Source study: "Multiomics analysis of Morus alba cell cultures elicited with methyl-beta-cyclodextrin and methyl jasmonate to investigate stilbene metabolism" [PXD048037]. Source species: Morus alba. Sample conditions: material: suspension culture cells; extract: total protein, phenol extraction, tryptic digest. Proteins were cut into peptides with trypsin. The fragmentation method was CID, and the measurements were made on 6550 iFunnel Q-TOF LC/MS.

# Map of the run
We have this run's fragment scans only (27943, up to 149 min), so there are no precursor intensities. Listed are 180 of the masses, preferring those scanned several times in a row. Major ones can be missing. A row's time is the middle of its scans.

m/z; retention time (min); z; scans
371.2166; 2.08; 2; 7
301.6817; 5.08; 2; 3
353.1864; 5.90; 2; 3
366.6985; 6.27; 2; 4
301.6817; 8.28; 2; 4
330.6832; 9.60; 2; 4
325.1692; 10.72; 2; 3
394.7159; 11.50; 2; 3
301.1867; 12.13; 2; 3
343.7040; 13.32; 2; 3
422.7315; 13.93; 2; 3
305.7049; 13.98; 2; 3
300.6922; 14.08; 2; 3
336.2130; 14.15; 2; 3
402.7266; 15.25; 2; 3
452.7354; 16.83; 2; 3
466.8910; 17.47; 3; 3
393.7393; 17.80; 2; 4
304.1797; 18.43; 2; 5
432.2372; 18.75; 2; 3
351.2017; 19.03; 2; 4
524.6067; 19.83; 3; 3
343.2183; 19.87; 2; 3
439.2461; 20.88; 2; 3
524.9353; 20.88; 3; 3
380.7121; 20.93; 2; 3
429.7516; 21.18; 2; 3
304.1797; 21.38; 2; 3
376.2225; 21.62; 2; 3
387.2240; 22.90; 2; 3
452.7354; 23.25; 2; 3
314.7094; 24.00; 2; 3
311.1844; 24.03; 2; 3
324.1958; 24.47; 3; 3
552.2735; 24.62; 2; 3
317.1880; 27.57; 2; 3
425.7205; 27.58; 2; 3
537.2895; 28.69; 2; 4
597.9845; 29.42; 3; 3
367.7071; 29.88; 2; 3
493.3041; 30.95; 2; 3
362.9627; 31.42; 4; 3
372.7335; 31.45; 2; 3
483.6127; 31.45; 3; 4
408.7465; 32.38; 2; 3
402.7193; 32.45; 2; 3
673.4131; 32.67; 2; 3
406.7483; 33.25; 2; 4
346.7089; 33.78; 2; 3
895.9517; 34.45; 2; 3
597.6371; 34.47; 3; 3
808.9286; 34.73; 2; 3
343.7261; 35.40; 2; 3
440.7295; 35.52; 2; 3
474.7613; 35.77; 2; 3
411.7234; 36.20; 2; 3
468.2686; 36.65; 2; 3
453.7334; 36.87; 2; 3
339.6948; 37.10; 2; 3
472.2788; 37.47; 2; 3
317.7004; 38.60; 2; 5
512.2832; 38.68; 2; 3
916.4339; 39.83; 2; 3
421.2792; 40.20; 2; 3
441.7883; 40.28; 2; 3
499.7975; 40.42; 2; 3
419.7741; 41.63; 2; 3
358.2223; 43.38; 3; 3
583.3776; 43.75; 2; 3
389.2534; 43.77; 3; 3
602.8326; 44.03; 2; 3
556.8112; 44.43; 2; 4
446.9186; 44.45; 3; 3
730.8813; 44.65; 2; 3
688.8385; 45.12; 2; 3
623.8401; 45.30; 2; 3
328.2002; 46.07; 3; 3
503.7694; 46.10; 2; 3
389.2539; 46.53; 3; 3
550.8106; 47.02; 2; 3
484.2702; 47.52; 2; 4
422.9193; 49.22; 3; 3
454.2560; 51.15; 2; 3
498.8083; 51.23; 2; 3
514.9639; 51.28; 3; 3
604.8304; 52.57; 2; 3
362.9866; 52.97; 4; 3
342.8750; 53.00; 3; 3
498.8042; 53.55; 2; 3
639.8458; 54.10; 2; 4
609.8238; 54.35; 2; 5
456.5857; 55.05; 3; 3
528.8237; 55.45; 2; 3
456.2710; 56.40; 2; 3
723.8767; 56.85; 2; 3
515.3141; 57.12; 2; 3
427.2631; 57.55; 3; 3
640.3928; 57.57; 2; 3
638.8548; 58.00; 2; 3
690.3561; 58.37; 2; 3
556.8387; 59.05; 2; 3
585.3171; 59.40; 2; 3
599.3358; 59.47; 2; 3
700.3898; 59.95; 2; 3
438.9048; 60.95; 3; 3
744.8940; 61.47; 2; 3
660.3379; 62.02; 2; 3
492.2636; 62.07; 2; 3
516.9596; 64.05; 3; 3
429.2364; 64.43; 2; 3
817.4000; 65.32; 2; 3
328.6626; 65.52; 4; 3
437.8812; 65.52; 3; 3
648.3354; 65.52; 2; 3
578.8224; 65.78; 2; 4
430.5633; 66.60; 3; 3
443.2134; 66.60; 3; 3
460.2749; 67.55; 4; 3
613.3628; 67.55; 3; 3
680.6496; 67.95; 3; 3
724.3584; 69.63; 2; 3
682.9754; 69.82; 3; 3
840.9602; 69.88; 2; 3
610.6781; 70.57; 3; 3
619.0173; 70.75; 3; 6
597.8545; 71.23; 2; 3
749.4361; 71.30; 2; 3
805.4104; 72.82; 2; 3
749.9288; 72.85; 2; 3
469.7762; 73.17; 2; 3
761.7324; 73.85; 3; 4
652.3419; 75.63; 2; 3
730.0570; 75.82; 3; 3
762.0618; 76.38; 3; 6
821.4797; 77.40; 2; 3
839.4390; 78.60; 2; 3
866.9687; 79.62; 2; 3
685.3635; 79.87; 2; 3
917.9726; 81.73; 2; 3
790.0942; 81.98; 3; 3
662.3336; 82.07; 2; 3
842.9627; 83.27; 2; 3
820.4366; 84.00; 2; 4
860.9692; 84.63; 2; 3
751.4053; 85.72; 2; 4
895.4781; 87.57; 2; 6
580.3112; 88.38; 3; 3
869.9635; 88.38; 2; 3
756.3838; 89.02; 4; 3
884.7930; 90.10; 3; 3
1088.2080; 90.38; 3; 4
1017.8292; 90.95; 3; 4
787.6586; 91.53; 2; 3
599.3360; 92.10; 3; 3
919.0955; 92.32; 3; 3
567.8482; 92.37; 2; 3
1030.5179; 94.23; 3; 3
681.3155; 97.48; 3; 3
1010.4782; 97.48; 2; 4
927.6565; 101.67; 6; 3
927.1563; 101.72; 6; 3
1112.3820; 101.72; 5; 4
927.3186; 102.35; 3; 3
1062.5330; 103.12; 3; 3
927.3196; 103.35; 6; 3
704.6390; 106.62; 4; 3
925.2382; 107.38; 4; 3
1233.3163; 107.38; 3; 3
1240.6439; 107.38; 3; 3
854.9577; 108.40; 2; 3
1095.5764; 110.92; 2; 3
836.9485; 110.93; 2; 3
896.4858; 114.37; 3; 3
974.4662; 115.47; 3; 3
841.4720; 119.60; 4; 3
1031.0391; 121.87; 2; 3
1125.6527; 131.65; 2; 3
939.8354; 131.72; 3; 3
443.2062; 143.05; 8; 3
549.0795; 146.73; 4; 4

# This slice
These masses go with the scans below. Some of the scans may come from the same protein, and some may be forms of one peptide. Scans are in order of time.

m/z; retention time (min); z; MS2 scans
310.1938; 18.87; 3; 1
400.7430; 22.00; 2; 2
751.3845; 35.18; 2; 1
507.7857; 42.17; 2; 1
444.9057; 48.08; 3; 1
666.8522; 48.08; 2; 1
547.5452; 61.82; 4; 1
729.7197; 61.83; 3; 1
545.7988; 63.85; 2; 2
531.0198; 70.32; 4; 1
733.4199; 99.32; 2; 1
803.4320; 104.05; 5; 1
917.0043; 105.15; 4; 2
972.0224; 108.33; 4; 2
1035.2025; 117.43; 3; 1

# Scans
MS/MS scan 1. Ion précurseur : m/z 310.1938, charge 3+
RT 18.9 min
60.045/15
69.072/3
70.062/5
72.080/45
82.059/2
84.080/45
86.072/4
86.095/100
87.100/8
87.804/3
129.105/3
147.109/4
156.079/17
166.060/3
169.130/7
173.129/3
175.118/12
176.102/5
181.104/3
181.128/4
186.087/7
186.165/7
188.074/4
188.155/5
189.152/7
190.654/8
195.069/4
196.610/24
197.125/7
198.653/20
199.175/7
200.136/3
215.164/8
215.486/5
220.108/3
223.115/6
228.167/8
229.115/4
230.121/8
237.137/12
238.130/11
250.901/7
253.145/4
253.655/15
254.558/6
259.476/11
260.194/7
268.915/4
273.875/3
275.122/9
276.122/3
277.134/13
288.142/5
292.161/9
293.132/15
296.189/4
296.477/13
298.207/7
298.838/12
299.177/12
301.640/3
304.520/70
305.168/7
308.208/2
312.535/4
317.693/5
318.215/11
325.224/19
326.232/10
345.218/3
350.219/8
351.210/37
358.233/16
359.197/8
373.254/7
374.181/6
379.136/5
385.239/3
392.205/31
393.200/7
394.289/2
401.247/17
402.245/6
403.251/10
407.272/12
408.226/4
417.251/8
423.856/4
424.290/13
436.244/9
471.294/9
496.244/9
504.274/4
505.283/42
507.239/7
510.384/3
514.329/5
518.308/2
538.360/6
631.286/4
Fragment annotation:
y1+: 156.079
y2+: 293.132
y3+: 392.205
y3++: 196.610
y4+: 505.283
y4++: 253.145
y6++: 351.210
b2+: 228.167
b3+: 325.224
b4+: 424.290
y2-H2O+: 275.122
b4-NH3+: 407.272
p-NH3+++: 304.520
int. LVH: 350.219
imm P: 70.062
imm V: 72.080
imm K-NH3: 84.080
imm L/I: 86.095
imm L/I isotope: 87.100
Call: KVPVLVHH
Probability correct: 85%
Other candidates: something unlisted 15%

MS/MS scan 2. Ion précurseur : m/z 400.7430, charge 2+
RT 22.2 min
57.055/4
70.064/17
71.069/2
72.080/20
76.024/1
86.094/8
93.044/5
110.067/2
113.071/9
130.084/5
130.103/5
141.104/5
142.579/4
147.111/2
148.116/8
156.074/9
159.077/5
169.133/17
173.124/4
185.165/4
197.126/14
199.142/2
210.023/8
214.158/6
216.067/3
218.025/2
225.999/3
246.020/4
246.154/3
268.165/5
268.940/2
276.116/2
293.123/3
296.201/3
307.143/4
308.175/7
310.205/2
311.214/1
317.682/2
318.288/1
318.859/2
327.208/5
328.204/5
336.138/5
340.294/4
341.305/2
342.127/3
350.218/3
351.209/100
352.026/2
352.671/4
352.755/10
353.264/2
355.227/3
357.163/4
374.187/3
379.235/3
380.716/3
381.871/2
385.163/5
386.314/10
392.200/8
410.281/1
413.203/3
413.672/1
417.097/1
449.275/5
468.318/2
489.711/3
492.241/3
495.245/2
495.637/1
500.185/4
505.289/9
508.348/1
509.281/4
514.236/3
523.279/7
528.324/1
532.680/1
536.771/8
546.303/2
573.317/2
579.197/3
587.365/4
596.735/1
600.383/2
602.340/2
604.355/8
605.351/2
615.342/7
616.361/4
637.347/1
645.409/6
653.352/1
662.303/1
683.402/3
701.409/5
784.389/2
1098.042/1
Relative to scan 1, this peptide measures about 128.09 Da lighter. Recurring here: scan 1's y1+, y3+, y4+ and y6++. Shifted by that mass: that scan's b4+ to 296.201 (b3+ here).
Fragment annotation:
y1+: 156.074
y3+: 392.200
y4+: 505.289
y5+: 604.355
y6+: 701.409
y6++: 351.209
b2+: 197.126
b3+: 296.201
b5+: 508.348
b6+: 645.409
a2+: 169.133
int. LVH: 350.218
imm P: 70.064
imm V: 72.080
imm L/I: 86.094
imm P isotope: 71.069
Call: VPVLVHH
Probability correct: 98%

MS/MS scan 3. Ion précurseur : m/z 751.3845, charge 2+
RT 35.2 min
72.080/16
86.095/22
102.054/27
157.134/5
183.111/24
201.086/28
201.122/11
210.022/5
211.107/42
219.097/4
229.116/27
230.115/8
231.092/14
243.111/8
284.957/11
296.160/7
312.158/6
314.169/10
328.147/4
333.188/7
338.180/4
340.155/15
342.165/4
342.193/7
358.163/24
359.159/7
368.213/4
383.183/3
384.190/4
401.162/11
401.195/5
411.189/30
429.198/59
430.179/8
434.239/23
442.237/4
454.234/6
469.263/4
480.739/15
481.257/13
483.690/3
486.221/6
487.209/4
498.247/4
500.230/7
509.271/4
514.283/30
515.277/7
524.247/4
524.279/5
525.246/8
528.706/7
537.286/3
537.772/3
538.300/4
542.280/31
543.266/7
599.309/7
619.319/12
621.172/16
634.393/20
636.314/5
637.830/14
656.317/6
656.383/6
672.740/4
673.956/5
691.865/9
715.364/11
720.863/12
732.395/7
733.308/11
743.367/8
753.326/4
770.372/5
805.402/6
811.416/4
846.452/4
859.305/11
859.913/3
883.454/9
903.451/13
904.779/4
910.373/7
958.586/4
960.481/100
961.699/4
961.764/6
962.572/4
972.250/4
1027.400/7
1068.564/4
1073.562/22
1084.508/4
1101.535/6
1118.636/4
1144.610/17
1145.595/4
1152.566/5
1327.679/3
Fragment annotation:
y3+: 333.188
y4+: 434.239
y6+: 619.319
y7+: 732.395
y8+: 846.452
y9+: 903.451
y10+: 960.481
y10++: 480.739
y11+: 1073.562
y11++: 537.286
y12+: 1144.610
b2+: 229.116
b3+: 358.163
b4+: 429.198
b5+: 542.280
b6+: 599.309
b7+: 656.317
b8+: 770.372
b9+: 883.454
y7-NH3+: 715.364
b2-H2O+: 211.107
b3-H2O+: 340.155
b4-H2O+: 411.189
b5-H2O+: 524.279
b8-NH3+: 753.326
b12-NH3+: 1152.566
a1+: 102.054
a2+: 201.122
a5+: 514.283
int. EA: 201.086
int. EAI-H2O: 296.160
int. EAI: 314.169
imm V: 72.080
imm L/I: 86.095
Call: EVEAIGGNINATASR
Probability correct: 99%

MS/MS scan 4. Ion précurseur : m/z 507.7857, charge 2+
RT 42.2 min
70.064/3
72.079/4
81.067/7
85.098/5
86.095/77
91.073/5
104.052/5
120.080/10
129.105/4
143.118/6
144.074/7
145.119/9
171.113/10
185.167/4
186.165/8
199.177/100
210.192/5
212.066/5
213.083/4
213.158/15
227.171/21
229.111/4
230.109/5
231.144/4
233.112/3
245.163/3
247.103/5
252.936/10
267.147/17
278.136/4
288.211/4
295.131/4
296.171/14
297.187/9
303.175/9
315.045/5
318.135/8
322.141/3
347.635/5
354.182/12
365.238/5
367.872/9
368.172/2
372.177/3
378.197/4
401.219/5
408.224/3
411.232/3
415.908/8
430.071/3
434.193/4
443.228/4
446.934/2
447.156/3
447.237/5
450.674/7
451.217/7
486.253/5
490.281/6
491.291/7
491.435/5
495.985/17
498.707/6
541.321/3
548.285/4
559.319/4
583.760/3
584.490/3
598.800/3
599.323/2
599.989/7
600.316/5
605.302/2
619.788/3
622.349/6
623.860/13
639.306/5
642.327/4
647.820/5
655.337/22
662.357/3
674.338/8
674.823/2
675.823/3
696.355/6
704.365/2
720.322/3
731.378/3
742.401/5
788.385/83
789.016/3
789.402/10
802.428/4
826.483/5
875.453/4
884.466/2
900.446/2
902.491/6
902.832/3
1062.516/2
Fragment annotation:
y5+: 559.319
y6+: 674.338
y7+: 731.378
y8+: 788.385
b2+: 227.171
a2+: 199.177
imm V: 72.079
imm L/I: 86.095
Call: LIGGDLDGVR
Probability correct: 90%

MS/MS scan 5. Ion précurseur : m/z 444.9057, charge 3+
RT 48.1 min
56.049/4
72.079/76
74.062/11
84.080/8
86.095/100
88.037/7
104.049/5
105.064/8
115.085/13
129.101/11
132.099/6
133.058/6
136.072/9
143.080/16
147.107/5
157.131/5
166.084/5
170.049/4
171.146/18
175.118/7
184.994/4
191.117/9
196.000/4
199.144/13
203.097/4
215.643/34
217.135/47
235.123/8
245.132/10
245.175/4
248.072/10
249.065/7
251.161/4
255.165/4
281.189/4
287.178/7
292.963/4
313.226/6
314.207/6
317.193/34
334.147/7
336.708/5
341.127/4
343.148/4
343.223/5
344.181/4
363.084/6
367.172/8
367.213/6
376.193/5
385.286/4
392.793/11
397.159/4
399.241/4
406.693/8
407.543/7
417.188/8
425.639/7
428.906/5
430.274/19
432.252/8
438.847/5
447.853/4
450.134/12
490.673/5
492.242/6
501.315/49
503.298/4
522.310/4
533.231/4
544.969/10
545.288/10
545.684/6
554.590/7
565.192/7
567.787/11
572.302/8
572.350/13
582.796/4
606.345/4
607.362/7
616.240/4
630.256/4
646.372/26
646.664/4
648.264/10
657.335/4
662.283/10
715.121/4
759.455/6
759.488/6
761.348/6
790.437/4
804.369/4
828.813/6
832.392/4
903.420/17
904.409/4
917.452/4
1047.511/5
Fragment annotation:
y1+: 175.118
y3+: 317.193
y4+: 430.274
y4++: 215.643
y5+: 501.315
y5++: 251.161
y6+: 572.350
y7++: 343.223
y10+: 1047.511
y11++: 567.787
b2+: 199.144
b5+: 533.231
b6+: 648.264
b7+: 761.348
b8+: 832.392
b9+: 903.420
b6-H2O+: 630.256
a2+: 171.146
int. AA-CO: 115.085
int. AA: 143.080
imm V: 72.079
imm L/I: 86.095
Call: VVSC(+57.02)SDIAAIAAR
Probability correct: 99%

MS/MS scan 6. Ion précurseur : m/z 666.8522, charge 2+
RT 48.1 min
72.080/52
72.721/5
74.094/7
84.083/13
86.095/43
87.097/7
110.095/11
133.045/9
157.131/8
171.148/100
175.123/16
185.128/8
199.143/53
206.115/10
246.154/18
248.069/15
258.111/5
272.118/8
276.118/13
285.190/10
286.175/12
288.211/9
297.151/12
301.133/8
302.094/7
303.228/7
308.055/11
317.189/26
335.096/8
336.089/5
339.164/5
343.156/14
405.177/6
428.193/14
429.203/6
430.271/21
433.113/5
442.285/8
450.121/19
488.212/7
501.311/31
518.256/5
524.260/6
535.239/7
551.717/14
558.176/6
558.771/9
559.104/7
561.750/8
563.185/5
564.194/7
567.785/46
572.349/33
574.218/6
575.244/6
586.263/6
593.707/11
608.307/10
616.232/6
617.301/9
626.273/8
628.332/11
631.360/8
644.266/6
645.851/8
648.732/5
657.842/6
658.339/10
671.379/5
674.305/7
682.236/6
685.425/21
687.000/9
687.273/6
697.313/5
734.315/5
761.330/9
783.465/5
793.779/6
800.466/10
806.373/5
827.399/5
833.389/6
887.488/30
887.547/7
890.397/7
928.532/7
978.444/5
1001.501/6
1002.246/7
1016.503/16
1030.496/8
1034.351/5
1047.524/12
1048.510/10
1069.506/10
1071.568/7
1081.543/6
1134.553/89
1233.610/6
Same neutral mass as scan 5, in a different charge state and at about the same time. Shared peaks include that scan's b2+, b7+, y3+, y4+, y5+, y6+, y10+ and y11++.
Fragment annotation:
y2+: 246.154
y3+: 317.189
y4+: 430.271
y5+: 501.311
y6+: 572.349
y7+: 685.425
y8+: 800.466
y9+: 887.488
y10+: 1047.524
y10++: 524.260
y11+: 1134.553
y11++: 567.785
y12+: 1233.610
y12++: 617.301
b2+: 199.143
b3+: 286.175
b7+: 761.330
b10+: 1016.503
y10-NH3+: 1030.496
y11-H2O++: 558.771
y12-H2O++: 608.307
b4-H2O+: 428.193
a2+: 171.148
p-H2O++: 657.842
p-NH3++: 658.339
int. IA: 185.128
int. SC(+57.02): 248.069
imm V: 72.080
imm L/I: 86.095
imm L/I isotope: 87.097
Call: VVSC(+57.02)SDIAAIAAR
Probability correct: 99%

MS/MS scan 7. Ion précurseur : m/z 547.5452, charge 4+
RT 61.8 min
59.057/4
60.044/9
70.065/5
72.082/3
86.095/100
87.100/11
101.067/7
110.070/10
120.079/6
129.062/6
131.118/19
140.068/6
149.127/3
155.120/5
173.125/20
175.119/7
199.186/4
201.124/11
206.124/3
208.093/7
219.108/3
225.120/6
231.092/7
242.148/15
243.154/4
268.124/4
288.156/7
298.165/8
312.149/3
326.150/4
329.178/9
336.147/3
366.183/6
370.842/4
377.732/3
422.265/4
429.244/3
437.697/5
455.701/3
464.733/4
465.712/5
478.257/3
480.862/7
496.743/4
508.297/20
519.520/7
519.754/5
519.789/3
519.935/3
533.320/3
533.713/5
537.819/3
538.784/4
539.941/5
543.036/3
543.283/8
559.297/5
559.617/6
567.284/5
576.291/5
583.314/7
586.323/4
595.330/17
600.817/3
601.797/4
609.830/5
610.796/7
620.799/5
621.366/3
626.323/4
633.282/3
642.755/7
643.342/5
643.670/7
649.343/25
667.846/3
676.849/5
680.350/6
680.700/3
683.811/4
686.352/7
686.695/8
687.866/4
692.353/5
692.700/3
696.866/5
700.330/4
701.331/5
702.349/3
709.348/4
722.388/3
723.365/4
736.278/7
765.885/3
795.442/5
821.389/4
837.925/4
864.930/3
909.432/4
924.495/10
Fragment annotation:
y1+: 175.119
y3++: 206.124
y4+: 508.297
y5+: 595.330
y5++: 298.165
y7+: 795.442
y8+: 924.495
y12++: 676.849
y14+++: 539.941
y15++: 837.925
y18+++: 649.343
b2+: 242.148
b3+: 329.178
b13++: 696.866
y12-H2O++: 667.846
y16-NH3++: 864.930
b2-NH3+: 225.120
b3-NH3+: 312.149
b11-NH3++: 567.284
b13-H2O++: 687.866
p-H2O++++: 543.036
p-NH3++++: 543.283
int. SLS: 288.156
imm S: 60.044
imm P: 70.065
imm V: 72.082
imm L/I: 86.095
imm H: 110.070
imm L/I isotope: 87.100
Call: IQSLAGQHSDILESLSPHVR
Probability correct: 99%

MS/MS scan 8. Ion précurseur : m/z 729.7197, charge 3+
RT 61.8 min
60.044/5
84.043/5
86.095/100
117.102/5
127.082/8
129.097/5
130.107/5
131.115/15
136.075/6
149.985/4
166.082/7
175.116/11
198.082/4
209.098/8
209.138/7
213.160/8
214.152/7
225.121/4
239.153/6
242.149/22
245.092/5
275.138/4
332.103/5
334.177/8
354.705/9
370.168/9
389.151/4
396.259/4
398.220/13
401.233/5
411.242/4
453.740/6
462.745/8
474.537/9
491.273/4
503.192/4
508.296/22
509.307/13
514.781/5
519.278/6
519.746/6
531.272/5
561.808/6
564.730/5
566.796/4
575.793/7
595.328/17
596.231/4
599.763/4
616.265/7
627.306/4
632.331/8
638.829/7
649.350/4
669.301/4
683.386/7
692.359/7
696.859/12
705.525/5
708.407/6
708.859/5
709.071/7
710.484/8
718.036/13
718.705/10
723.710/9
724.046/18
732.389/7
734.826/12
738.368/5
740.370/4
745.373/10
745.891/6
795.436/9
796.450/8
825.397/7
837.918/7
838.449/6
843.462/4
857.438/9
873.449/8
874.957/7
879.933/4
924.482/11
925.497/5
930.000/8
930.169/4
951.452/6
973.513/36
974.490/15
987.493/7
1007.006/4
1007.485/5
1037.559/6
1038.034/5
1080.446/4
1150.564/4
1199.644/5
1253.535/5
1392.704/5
The same neutral mass as scan 7, at another charge and at about the same time. Recurring here: that scan's b2+, b13++, y1+, y4+, y5+, y7+, y8+ and y15++.
Fragment annotation:
y1+: 175.116
y3+: 411.242
y4+: 508.296
y5+: 595.328
y6+: 708.407
y6++: 354.705
y7+: 795.436
y7++: 398.220
y8+: 924.482
y8++: 462.745
y9+: 1037.559
y9++: 519.278
y13++: 745.373
y15++: 837.918
y16++: 873.449
y17++: 930.000
y18++: 973.513
b2+: 242.149
b11+: 1150.564
b11++: 575.793
b12++: 632.331
b13+: 1392.704
b13++: 696.859
b14++: 740.370
b19++: 1007.006
y4-NH3+: 491.273
y8-H2O++: 453.740
b2-NH3+: 225.121
b11-H2O++: 566.796
b17-H2O++: 879.933
a2+: 214.152
p-H2O+++: 723.710
p-NH3+++: 724.046
imm S: 60.044
imm E-H2O: 84.043
imm L/I: 86.095
Call: IQSLAGQHSDILESLSPHVR
Probability correct: 99%

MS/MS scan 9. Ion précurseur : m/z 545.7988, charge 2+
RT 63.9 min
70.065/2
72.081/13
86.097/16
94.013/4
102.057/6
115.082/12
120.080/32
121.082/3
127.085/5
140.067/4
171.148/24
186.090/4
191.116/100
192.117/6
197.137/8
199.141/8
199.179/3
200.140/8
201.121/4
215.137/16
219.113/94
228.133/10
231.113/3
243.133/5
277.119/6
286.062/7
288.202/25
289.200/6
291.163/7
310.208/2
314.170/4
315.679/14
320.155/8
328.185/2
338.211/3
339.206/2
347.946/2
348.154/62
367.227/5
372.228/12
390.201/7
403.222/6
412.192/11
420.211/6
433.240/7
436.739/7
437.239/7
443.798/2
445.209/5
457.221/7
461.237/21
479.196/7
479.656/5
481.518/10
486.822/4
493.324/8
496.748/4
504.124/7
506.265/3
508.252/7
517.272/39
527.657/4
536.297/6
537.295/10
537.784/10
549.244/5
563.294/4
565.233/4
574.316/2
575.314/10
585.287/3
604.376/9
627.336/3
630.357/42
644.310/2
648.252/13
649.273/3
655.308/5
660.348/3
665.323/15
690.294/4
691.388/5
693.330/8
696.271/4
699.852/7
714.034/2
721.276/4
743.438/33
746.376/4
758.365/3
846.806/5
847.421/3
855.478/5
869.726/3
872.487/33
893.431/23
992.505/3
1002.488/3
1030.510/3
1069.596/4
Fragment annotation:
y2+: 288.202
y4+: 517.272
y5+: 630.357
y5++: 315.679
y6+: 743.438
y6++: 372.228
y7+: 872.487
y7++: 436.739
b2+: 219.113
b3+: 348.154
b4+: 461.237
b5+: 574.316
a2+: 191.116
a3+: 320.155
a4+: 433.240
int. IN-CO: 200.140
int. EI-CO: 215.137
int. IN: 228.133
int. EI: 243.133
int. FE: 277.119
int. FEI: 390.201
imm L/I: 86.097
imm F: 120.080
imm F isotope: 121.082
y7++ isotope: 437.239
Call: AFEIINDLR
Probability correct: 95%

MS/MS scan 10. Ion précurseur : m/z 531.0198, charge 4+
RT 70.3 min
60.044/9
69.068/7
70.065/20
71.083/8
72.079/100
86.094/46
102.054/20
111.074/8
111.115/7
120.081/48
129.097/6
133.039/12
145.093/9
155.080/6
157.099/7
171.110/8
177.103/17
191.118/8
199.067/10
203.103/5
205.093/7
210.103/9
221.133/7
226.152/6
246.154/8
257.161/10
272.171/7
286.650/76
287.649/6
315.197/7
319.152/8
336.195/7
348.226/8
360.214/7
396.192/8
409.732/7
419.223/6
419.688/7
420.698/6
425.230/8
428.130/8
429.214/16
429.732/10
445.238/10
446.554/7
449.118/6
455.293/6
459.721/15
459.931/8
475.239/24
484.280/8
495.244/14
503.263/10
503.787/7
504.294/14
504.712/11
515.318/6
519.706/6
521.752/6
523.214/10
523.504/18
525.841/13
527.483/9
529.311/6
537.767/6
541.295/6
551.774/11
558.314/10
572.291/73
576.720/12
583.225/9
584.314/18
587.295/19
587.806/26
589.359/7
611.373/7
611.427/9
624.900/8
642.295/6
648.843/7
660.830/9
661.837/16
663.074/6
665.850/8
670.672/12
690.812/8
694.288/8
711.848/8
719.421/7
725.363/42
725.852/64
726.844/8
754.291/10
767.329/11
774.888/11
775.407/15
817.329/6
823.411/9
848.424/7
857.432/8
Fragment annotation:
y4+: 475.239
y5+: 572.291
y5++: 286.650
b9++: 459.721
b10++: 495.244
b11++: 551.774
b12++: 587.295
b13++: 660.830
b14++: 725.363
b15++: 774.888
b16++: 823.411
b4-H2O++: 210.103
imm S: 60.044
imm P: 70.065
imm V: 72.079
imm L/I: 86.094
imm E: 102.054
imm F: 120.081
Call: HADIGSTHVALAFEVPGGWR at M+1
Probability correct: 55%
Other candidates: something unlisted 45%

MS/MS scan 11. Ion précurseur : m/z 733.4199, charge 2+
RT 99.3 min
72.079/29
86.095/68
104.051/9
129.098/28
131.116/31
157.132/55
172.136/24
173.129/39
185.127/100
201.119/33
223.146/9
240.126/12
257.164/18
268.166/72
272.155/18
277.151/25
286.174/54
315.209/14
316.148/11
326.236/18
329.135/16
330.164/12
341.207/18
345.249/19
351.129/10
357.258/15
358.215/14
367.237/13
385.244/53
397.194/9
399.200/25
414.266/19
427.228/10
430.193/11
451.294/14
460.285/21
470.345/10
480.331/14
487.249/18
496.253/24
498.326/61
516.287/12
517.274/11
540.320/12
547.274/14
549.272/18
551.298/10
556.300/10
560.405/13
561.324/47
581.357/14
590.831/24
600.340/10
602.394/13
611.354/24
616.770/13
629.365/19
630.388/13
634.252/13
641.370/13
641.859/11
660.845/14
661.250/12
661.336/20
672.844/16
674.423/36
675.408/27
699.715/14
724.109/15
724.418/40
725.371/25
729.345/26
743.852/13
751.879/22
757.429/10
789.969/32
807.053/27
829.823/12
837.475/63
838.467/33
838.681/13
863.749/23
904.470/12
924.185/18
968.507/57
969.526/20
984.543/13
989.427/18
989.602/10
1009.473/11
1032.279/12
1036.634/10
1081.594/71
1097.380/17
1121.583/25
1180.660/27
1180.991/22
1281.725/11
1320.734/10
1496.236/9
Fragment annotation:
y3+: 345.249
y4+: 460.285
y5+: 561.324
y7+: 837.475
y8+: 968.507
y9+: 1081.594
y10+: 1180.660
y10++: 590.831
y11+: 1281.725
y11++: 641.370
b2+: 185.127
b3+: 286.174
b4+: 385.244
b5+: 498.326
b6+: 629.365
b10+: 1121.583
b3-H2O+: 268.166
b4-H2O+: 367.237
b6-H2O+: 611.354
a2+: 157.132
p-H2O++: 724.418
int. TDV: 316.148
int. LTD: 330.164
imm V: 72.079
imm L/I: 86.095
imm M: 104.051
Call: IATVLMYLTDVVK
Probability correct: 99%

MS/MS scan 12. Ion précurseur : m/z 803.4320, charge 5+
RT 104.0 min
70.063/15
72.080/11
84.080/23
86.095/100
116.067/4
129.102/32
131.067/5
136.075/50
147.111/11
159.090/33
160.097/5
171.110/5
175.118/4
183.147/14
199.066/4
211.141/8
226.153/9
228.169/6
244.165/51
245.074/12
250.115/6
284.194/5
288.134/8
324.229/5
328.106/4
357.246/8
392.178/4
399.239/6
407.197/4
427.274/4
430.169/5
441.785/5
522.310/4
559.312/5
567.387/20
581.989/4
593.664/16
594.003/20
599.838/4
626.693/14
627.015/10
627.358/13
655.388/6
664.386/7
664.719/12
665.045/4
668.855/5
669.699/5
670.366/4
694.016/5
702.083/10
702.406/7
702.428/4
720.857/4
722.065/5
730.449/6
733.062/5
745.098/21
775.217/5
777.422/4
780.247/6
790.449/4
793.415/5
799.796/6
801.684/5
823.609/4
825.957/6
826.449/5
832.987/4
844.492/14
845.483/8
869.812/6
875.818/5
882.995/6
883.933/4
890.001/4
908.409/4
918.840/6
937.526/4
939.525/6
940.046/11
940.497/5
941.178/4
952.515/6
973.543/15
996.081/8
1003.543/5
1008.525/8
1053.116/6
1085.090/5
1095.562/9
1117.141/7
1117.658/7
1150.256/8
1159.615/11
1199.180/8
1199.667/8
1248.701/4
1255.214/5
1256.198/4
Fragment annotation:
y1+: 147.111
y2+: 244.165
y3+: 357.246
y5+: 567.387
y5++: 284.194
y6+: 730.449
y7+: 844.492
y8+: 973.543
y9+: 1159.615
b2+: 228.169
b15++: 825.957
b16++: 890.001
b16+++: 593.664
b17++: 939.525
b17+++: 626.693
b18++: 996.081
b18+++: 664.386
b19+++: 702.083
b20++: 1117.141
b20+++: 745.098
b22++: 1255.214
y1-H2O+: 129.102
y2-H2O+: 226.153
b2-NH3+: 211.141
int. TW: 288.134
int. PIL: 324.229
int. WEN: 430.169
imm P: 70.063
imm V: 72.080
imm K-NH3: 84.080
imm L/I: 86.095
imm Y: 136.075
imm W: 159.090
b16+++ isotope: 594.003
b18+++ isotope: 664.719
Call: KVPVLVHHDKPLAESQVILEYIDETWENYPILPK
Probability correct: 90%

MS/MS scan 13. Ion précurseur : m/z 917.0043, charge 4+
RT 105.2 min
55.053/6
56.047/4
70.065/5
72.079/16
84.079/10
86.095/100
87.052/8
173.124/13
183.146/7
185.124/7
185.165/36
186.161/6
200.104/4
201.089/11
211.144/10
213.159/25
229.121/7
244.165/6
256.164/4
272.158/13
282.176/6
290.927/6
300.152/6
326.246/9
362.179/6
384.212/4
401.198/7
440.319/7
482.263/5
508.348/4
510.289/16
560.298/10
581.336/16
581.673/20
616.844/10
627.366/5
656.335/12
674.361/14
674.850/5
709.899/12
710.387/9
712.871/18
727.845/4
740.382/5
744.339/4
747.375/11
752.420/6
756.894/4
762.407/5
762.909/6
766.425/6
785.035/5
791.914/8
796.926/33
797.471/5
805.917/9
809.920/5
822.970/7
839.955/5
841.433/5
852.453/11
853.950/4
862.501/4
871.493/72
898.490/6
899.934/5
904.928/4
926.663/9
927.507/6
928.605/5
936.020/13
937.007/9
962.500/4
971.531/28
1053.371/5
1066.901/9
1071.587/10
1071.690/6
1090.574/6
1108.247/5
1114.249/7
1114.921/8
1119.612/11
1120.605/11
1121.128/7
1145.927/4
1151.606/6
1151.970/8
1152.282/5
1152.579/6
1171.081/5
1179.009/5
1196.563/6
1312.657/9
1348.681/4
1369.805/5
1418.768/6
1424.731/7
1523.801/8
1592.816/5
Fragment annotation:
y2+: 244.165
y5++: 300.152
y7+: 852.453
y10+: 1119.612
y11++: 616.844
y12++: 674.361
y13+: 1418.768
y14++: 766.425
y15++: 822.970
y16++: 871.493
y16+++: 581.336
y17++: 936.020
y18++: 971.531
y20++: 1071.587
y21++: 1121.128
y32+++: 1151.606
b2+: 213.159
b3+: 326.246
b12++: 656.335
b13+: 1424.731
b13++: 712.871
b14+: 1523.801
b14++: 762.407
b15++: 805.917
b18++: 962.500
y16-H2O++: 862.501
y17-NH3++: 927.507
b9-H2O+: 898.490
b15-H2O+: 1592.816
b15-H2O++: 796.926
a2+: 185.165
int. PL: 211.144
int. LAA: 256.164
int. SIA: 272.158
int. SIAE: 401.198
int. PLLAD: 510.289
imm P: 70.065
imm V: 72.079
imm L/I: 86.095
y16+++ isotope: 581.673
b14++ isotope: 762.909
Call: IVLAAYGVEHEELVSIAEPLLADLPAVPRPEEPK
Probability correct: 99%

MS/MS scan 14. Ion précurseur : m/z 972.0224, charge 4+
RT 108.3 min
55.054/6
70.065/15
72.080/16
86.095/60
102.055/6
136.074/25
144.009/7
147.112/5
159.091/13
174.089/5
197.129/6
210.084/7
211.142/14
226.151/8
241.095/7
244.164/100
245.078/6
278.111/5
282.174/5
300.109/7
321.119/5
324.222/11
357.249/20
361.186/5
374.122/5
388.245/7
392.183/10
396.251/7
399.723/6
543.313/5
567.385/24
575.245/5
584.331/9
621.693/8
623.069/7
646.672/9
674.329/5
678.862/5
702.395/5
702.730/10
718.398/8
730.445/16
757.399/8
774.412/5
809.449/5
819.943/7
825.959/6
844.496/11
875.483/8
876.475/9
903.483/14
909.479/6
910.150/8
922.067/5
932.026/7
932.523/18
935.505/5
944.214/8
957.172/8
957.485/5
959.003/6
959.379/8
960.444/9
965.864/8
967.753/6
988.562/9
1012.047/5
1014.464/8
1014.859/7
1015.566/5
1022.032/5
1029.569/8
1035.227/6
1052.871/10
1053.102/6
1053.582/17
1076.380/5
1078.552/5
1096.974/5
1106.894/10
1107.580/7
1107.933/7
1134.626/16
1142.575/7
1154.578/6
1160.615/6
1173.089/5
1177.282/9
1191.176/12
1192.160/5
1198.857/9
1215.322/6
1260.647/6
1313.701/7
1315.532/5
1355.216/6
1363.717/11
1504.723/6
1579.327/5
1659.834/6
Compared with scan 12, this peptide measures about 128.06 Da lighter. Shared peaks include scan 12's y1+, y2+, y3+, y5+, y6+ and y7+. Moved by the same mass, divided by the ion's charge: that scan's b16++ to 825.959 (b15++ here), b17++ to 875.483 (b16++ here), b18+++ to 621.693 (b17+++ here), b20++ to 1053.102 (b19++ here), b20+++ to 702.395 (b19+++ here).
Fragment annotation:
y1+: 147.112
y2+: 244.164
y3+: 357.249
y5+: 567.385
y6+: 730.445
y7+: 844.496
y10+: 1260.647
y12+: 1504.723
b2+: 197.129
b13++: 718.398
b15++: 825.959
b16++: 875.483
b17++: 932.026
b17+++: 621.693
b18++: 988.562
b19++: 1053.102
b19+++: 702.395
b20++: 1134.626
b21++: 1191.176
b24++: 1363.717
b24+++: 909.479
b28++: 1659.834
b28+++: 1106.894
y9-NH3+: 1142.575
y19-H2O++: 1173.089
b24-NH3++: 1355.216
p-NH3++++: 967.753
int. PL: 211.142
int. DE: 245.078
int. NY: 278.111
int. YID: 392.183
imm P: 70.065
imm V: 72.080
imm L/I: 86.095
imm E: 102.055
imm Y: 136.074
imm W: 159.091
b19+++ isotope: 702.730
Call: VPVLVHHDKPLAESQVILEYIDETWENYPILPK
Probability correct: 99%

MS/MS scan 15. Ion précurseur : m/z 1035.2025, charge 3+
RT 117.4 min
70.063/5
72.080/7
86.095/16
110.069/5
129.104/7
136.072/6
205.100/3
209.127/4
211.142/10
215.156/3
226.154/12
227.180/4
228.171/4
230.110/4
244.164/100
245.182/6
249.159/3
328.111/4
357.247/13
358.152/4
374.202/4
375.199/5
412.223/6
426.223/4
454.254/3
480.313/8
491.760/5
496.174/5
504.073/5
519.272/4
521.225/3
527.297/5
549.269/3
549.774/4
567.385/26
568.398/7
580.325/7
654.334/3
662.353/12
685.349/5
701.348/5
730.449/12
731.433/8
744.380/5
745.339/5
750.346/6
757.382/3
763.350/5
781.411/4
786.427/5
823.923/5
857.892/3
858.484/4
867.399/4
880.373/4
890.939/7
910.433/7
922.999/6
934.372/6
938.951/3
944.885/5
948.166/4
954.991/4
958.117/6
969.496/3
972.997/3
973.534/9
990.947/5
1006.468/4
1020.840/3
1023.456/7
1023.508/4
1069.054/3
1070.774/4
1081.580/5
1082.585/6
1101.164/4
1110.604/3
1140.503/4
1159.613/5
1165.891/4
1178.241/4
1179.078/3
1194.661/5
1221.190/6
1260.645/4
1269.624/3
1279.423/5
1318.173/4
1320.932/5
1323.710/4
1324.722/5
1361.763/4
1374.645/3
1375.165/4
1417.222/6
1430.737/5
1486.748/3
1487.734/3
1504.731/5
Against scan 14, this peptide measures about 781.47 Da lighter. Recurring here: scan 14's y2+, y3+, y5+, y6+, y10+ and y12+. Shifted by that mass, divided by the ion's charge: that scan's b19++ to 662.353 (b12++ here), b24++ to 972.997 (b17++ here).
Fragment annotation:
y2+: 244.164
y3+: 357.247
y5+: 567.385
y6+: 730.449
y8+: 973.534
y9+: 1159.613
y10+: 1260.645
y12+: 1504.731
y14++: 890.939
b6+: 654.334
b10+: 1081.580
b11+: 1194.661
b12+: 1323.710
b12++: 662.353
b17++: 972.997
b24++: 1430.737
y2-H2O+: 226.154
y12-H2O+: 1486.748
b8-H2O++: 426.223
b20-NH3++: 1179.078
int. PL: 211.142
int. EYID: 521.225
imm P: 70.063
imm V: 72.080
imm L/I: 86.095
b10+ isotope: 1082.585
b12+ isotope: 1324.722
Call: DKPLAESQVILEYIDETWENYPILPK
Probability correct: 90%

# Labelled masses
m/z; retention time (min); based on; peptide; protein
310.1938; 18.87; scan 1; KVPVLVHH; glutathione transferase (W9RGX0)
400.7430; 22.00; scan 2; VPVLVHH; glutathione transferase (W9RGX0)
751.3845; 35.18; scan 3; EVEAIGGNINATASR; Complex III subunit II (W9RH22)
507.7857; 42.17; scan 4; LIGGDLDGVR; Proton pump-interactor 1 (W9QMM9)
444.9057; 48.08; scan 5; VVSC(+57.02)SDIAAIAAR; Peroxidase (W9SM58)
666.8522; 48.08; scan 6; VVSC(+57.02)SDIAAIAAR; Peroxidase (W9SM58)
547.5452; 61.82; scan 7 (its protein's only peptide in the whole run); IQSLAGQHSDILESLSPHVR; 37S ribosomal protein S16 (W9R615) (rests on one peptide)
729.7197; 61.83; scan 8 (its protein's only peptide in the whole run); IQSLAGQHSDILESLSPHVR; 37S ribosomal protein S16 (W9R615) (rests on one peptide)
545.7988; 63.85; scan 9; AFEIINDLR; Peroxidase (W9SM58)
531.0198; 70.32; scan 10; HADIGSTHVALAFEVPGGWR at M+1 (uncertain); Complex III subunit II (W9RH22), if the peptide is right
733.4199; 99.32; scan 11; IATVLMYLTDVVK; procollagen-proline 4-dioxygenase (W9SGN4)
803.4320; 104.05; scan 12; KVPVLVHHDKPLAESQVILEYIDETWENYPILPK; glutathione transferase (W9RGX0)
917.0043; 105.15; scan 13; IVLAAYGVEHEELVSIAEPLLADLPAVPRPEEPK; Complex III subunit II (W9QJ01)
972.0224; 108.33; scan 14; VPVLVHHDKPLAESQVILEYIDETWENYPILPK; glutathione transferase (W9RGX0)
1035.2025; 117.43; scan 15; DKPLAESQVILEYIDETWENYPILPK; glutathione transferase (W9RGX0)

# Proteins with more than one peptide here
- Scans 1, 2, 12, 14 and 15: 5 peptides of glutathione transferase (L484_023664, W9RGX0, Morus notabilis). These scans cover residues 53-86 of its 217 residues.
- Scans 5, 6 and 9: 2 peptides of Peroxidase (L484_001961, W9SM58, Morus notabilis). These scans cover residues 111-119 and 129-141 of its 350 residues.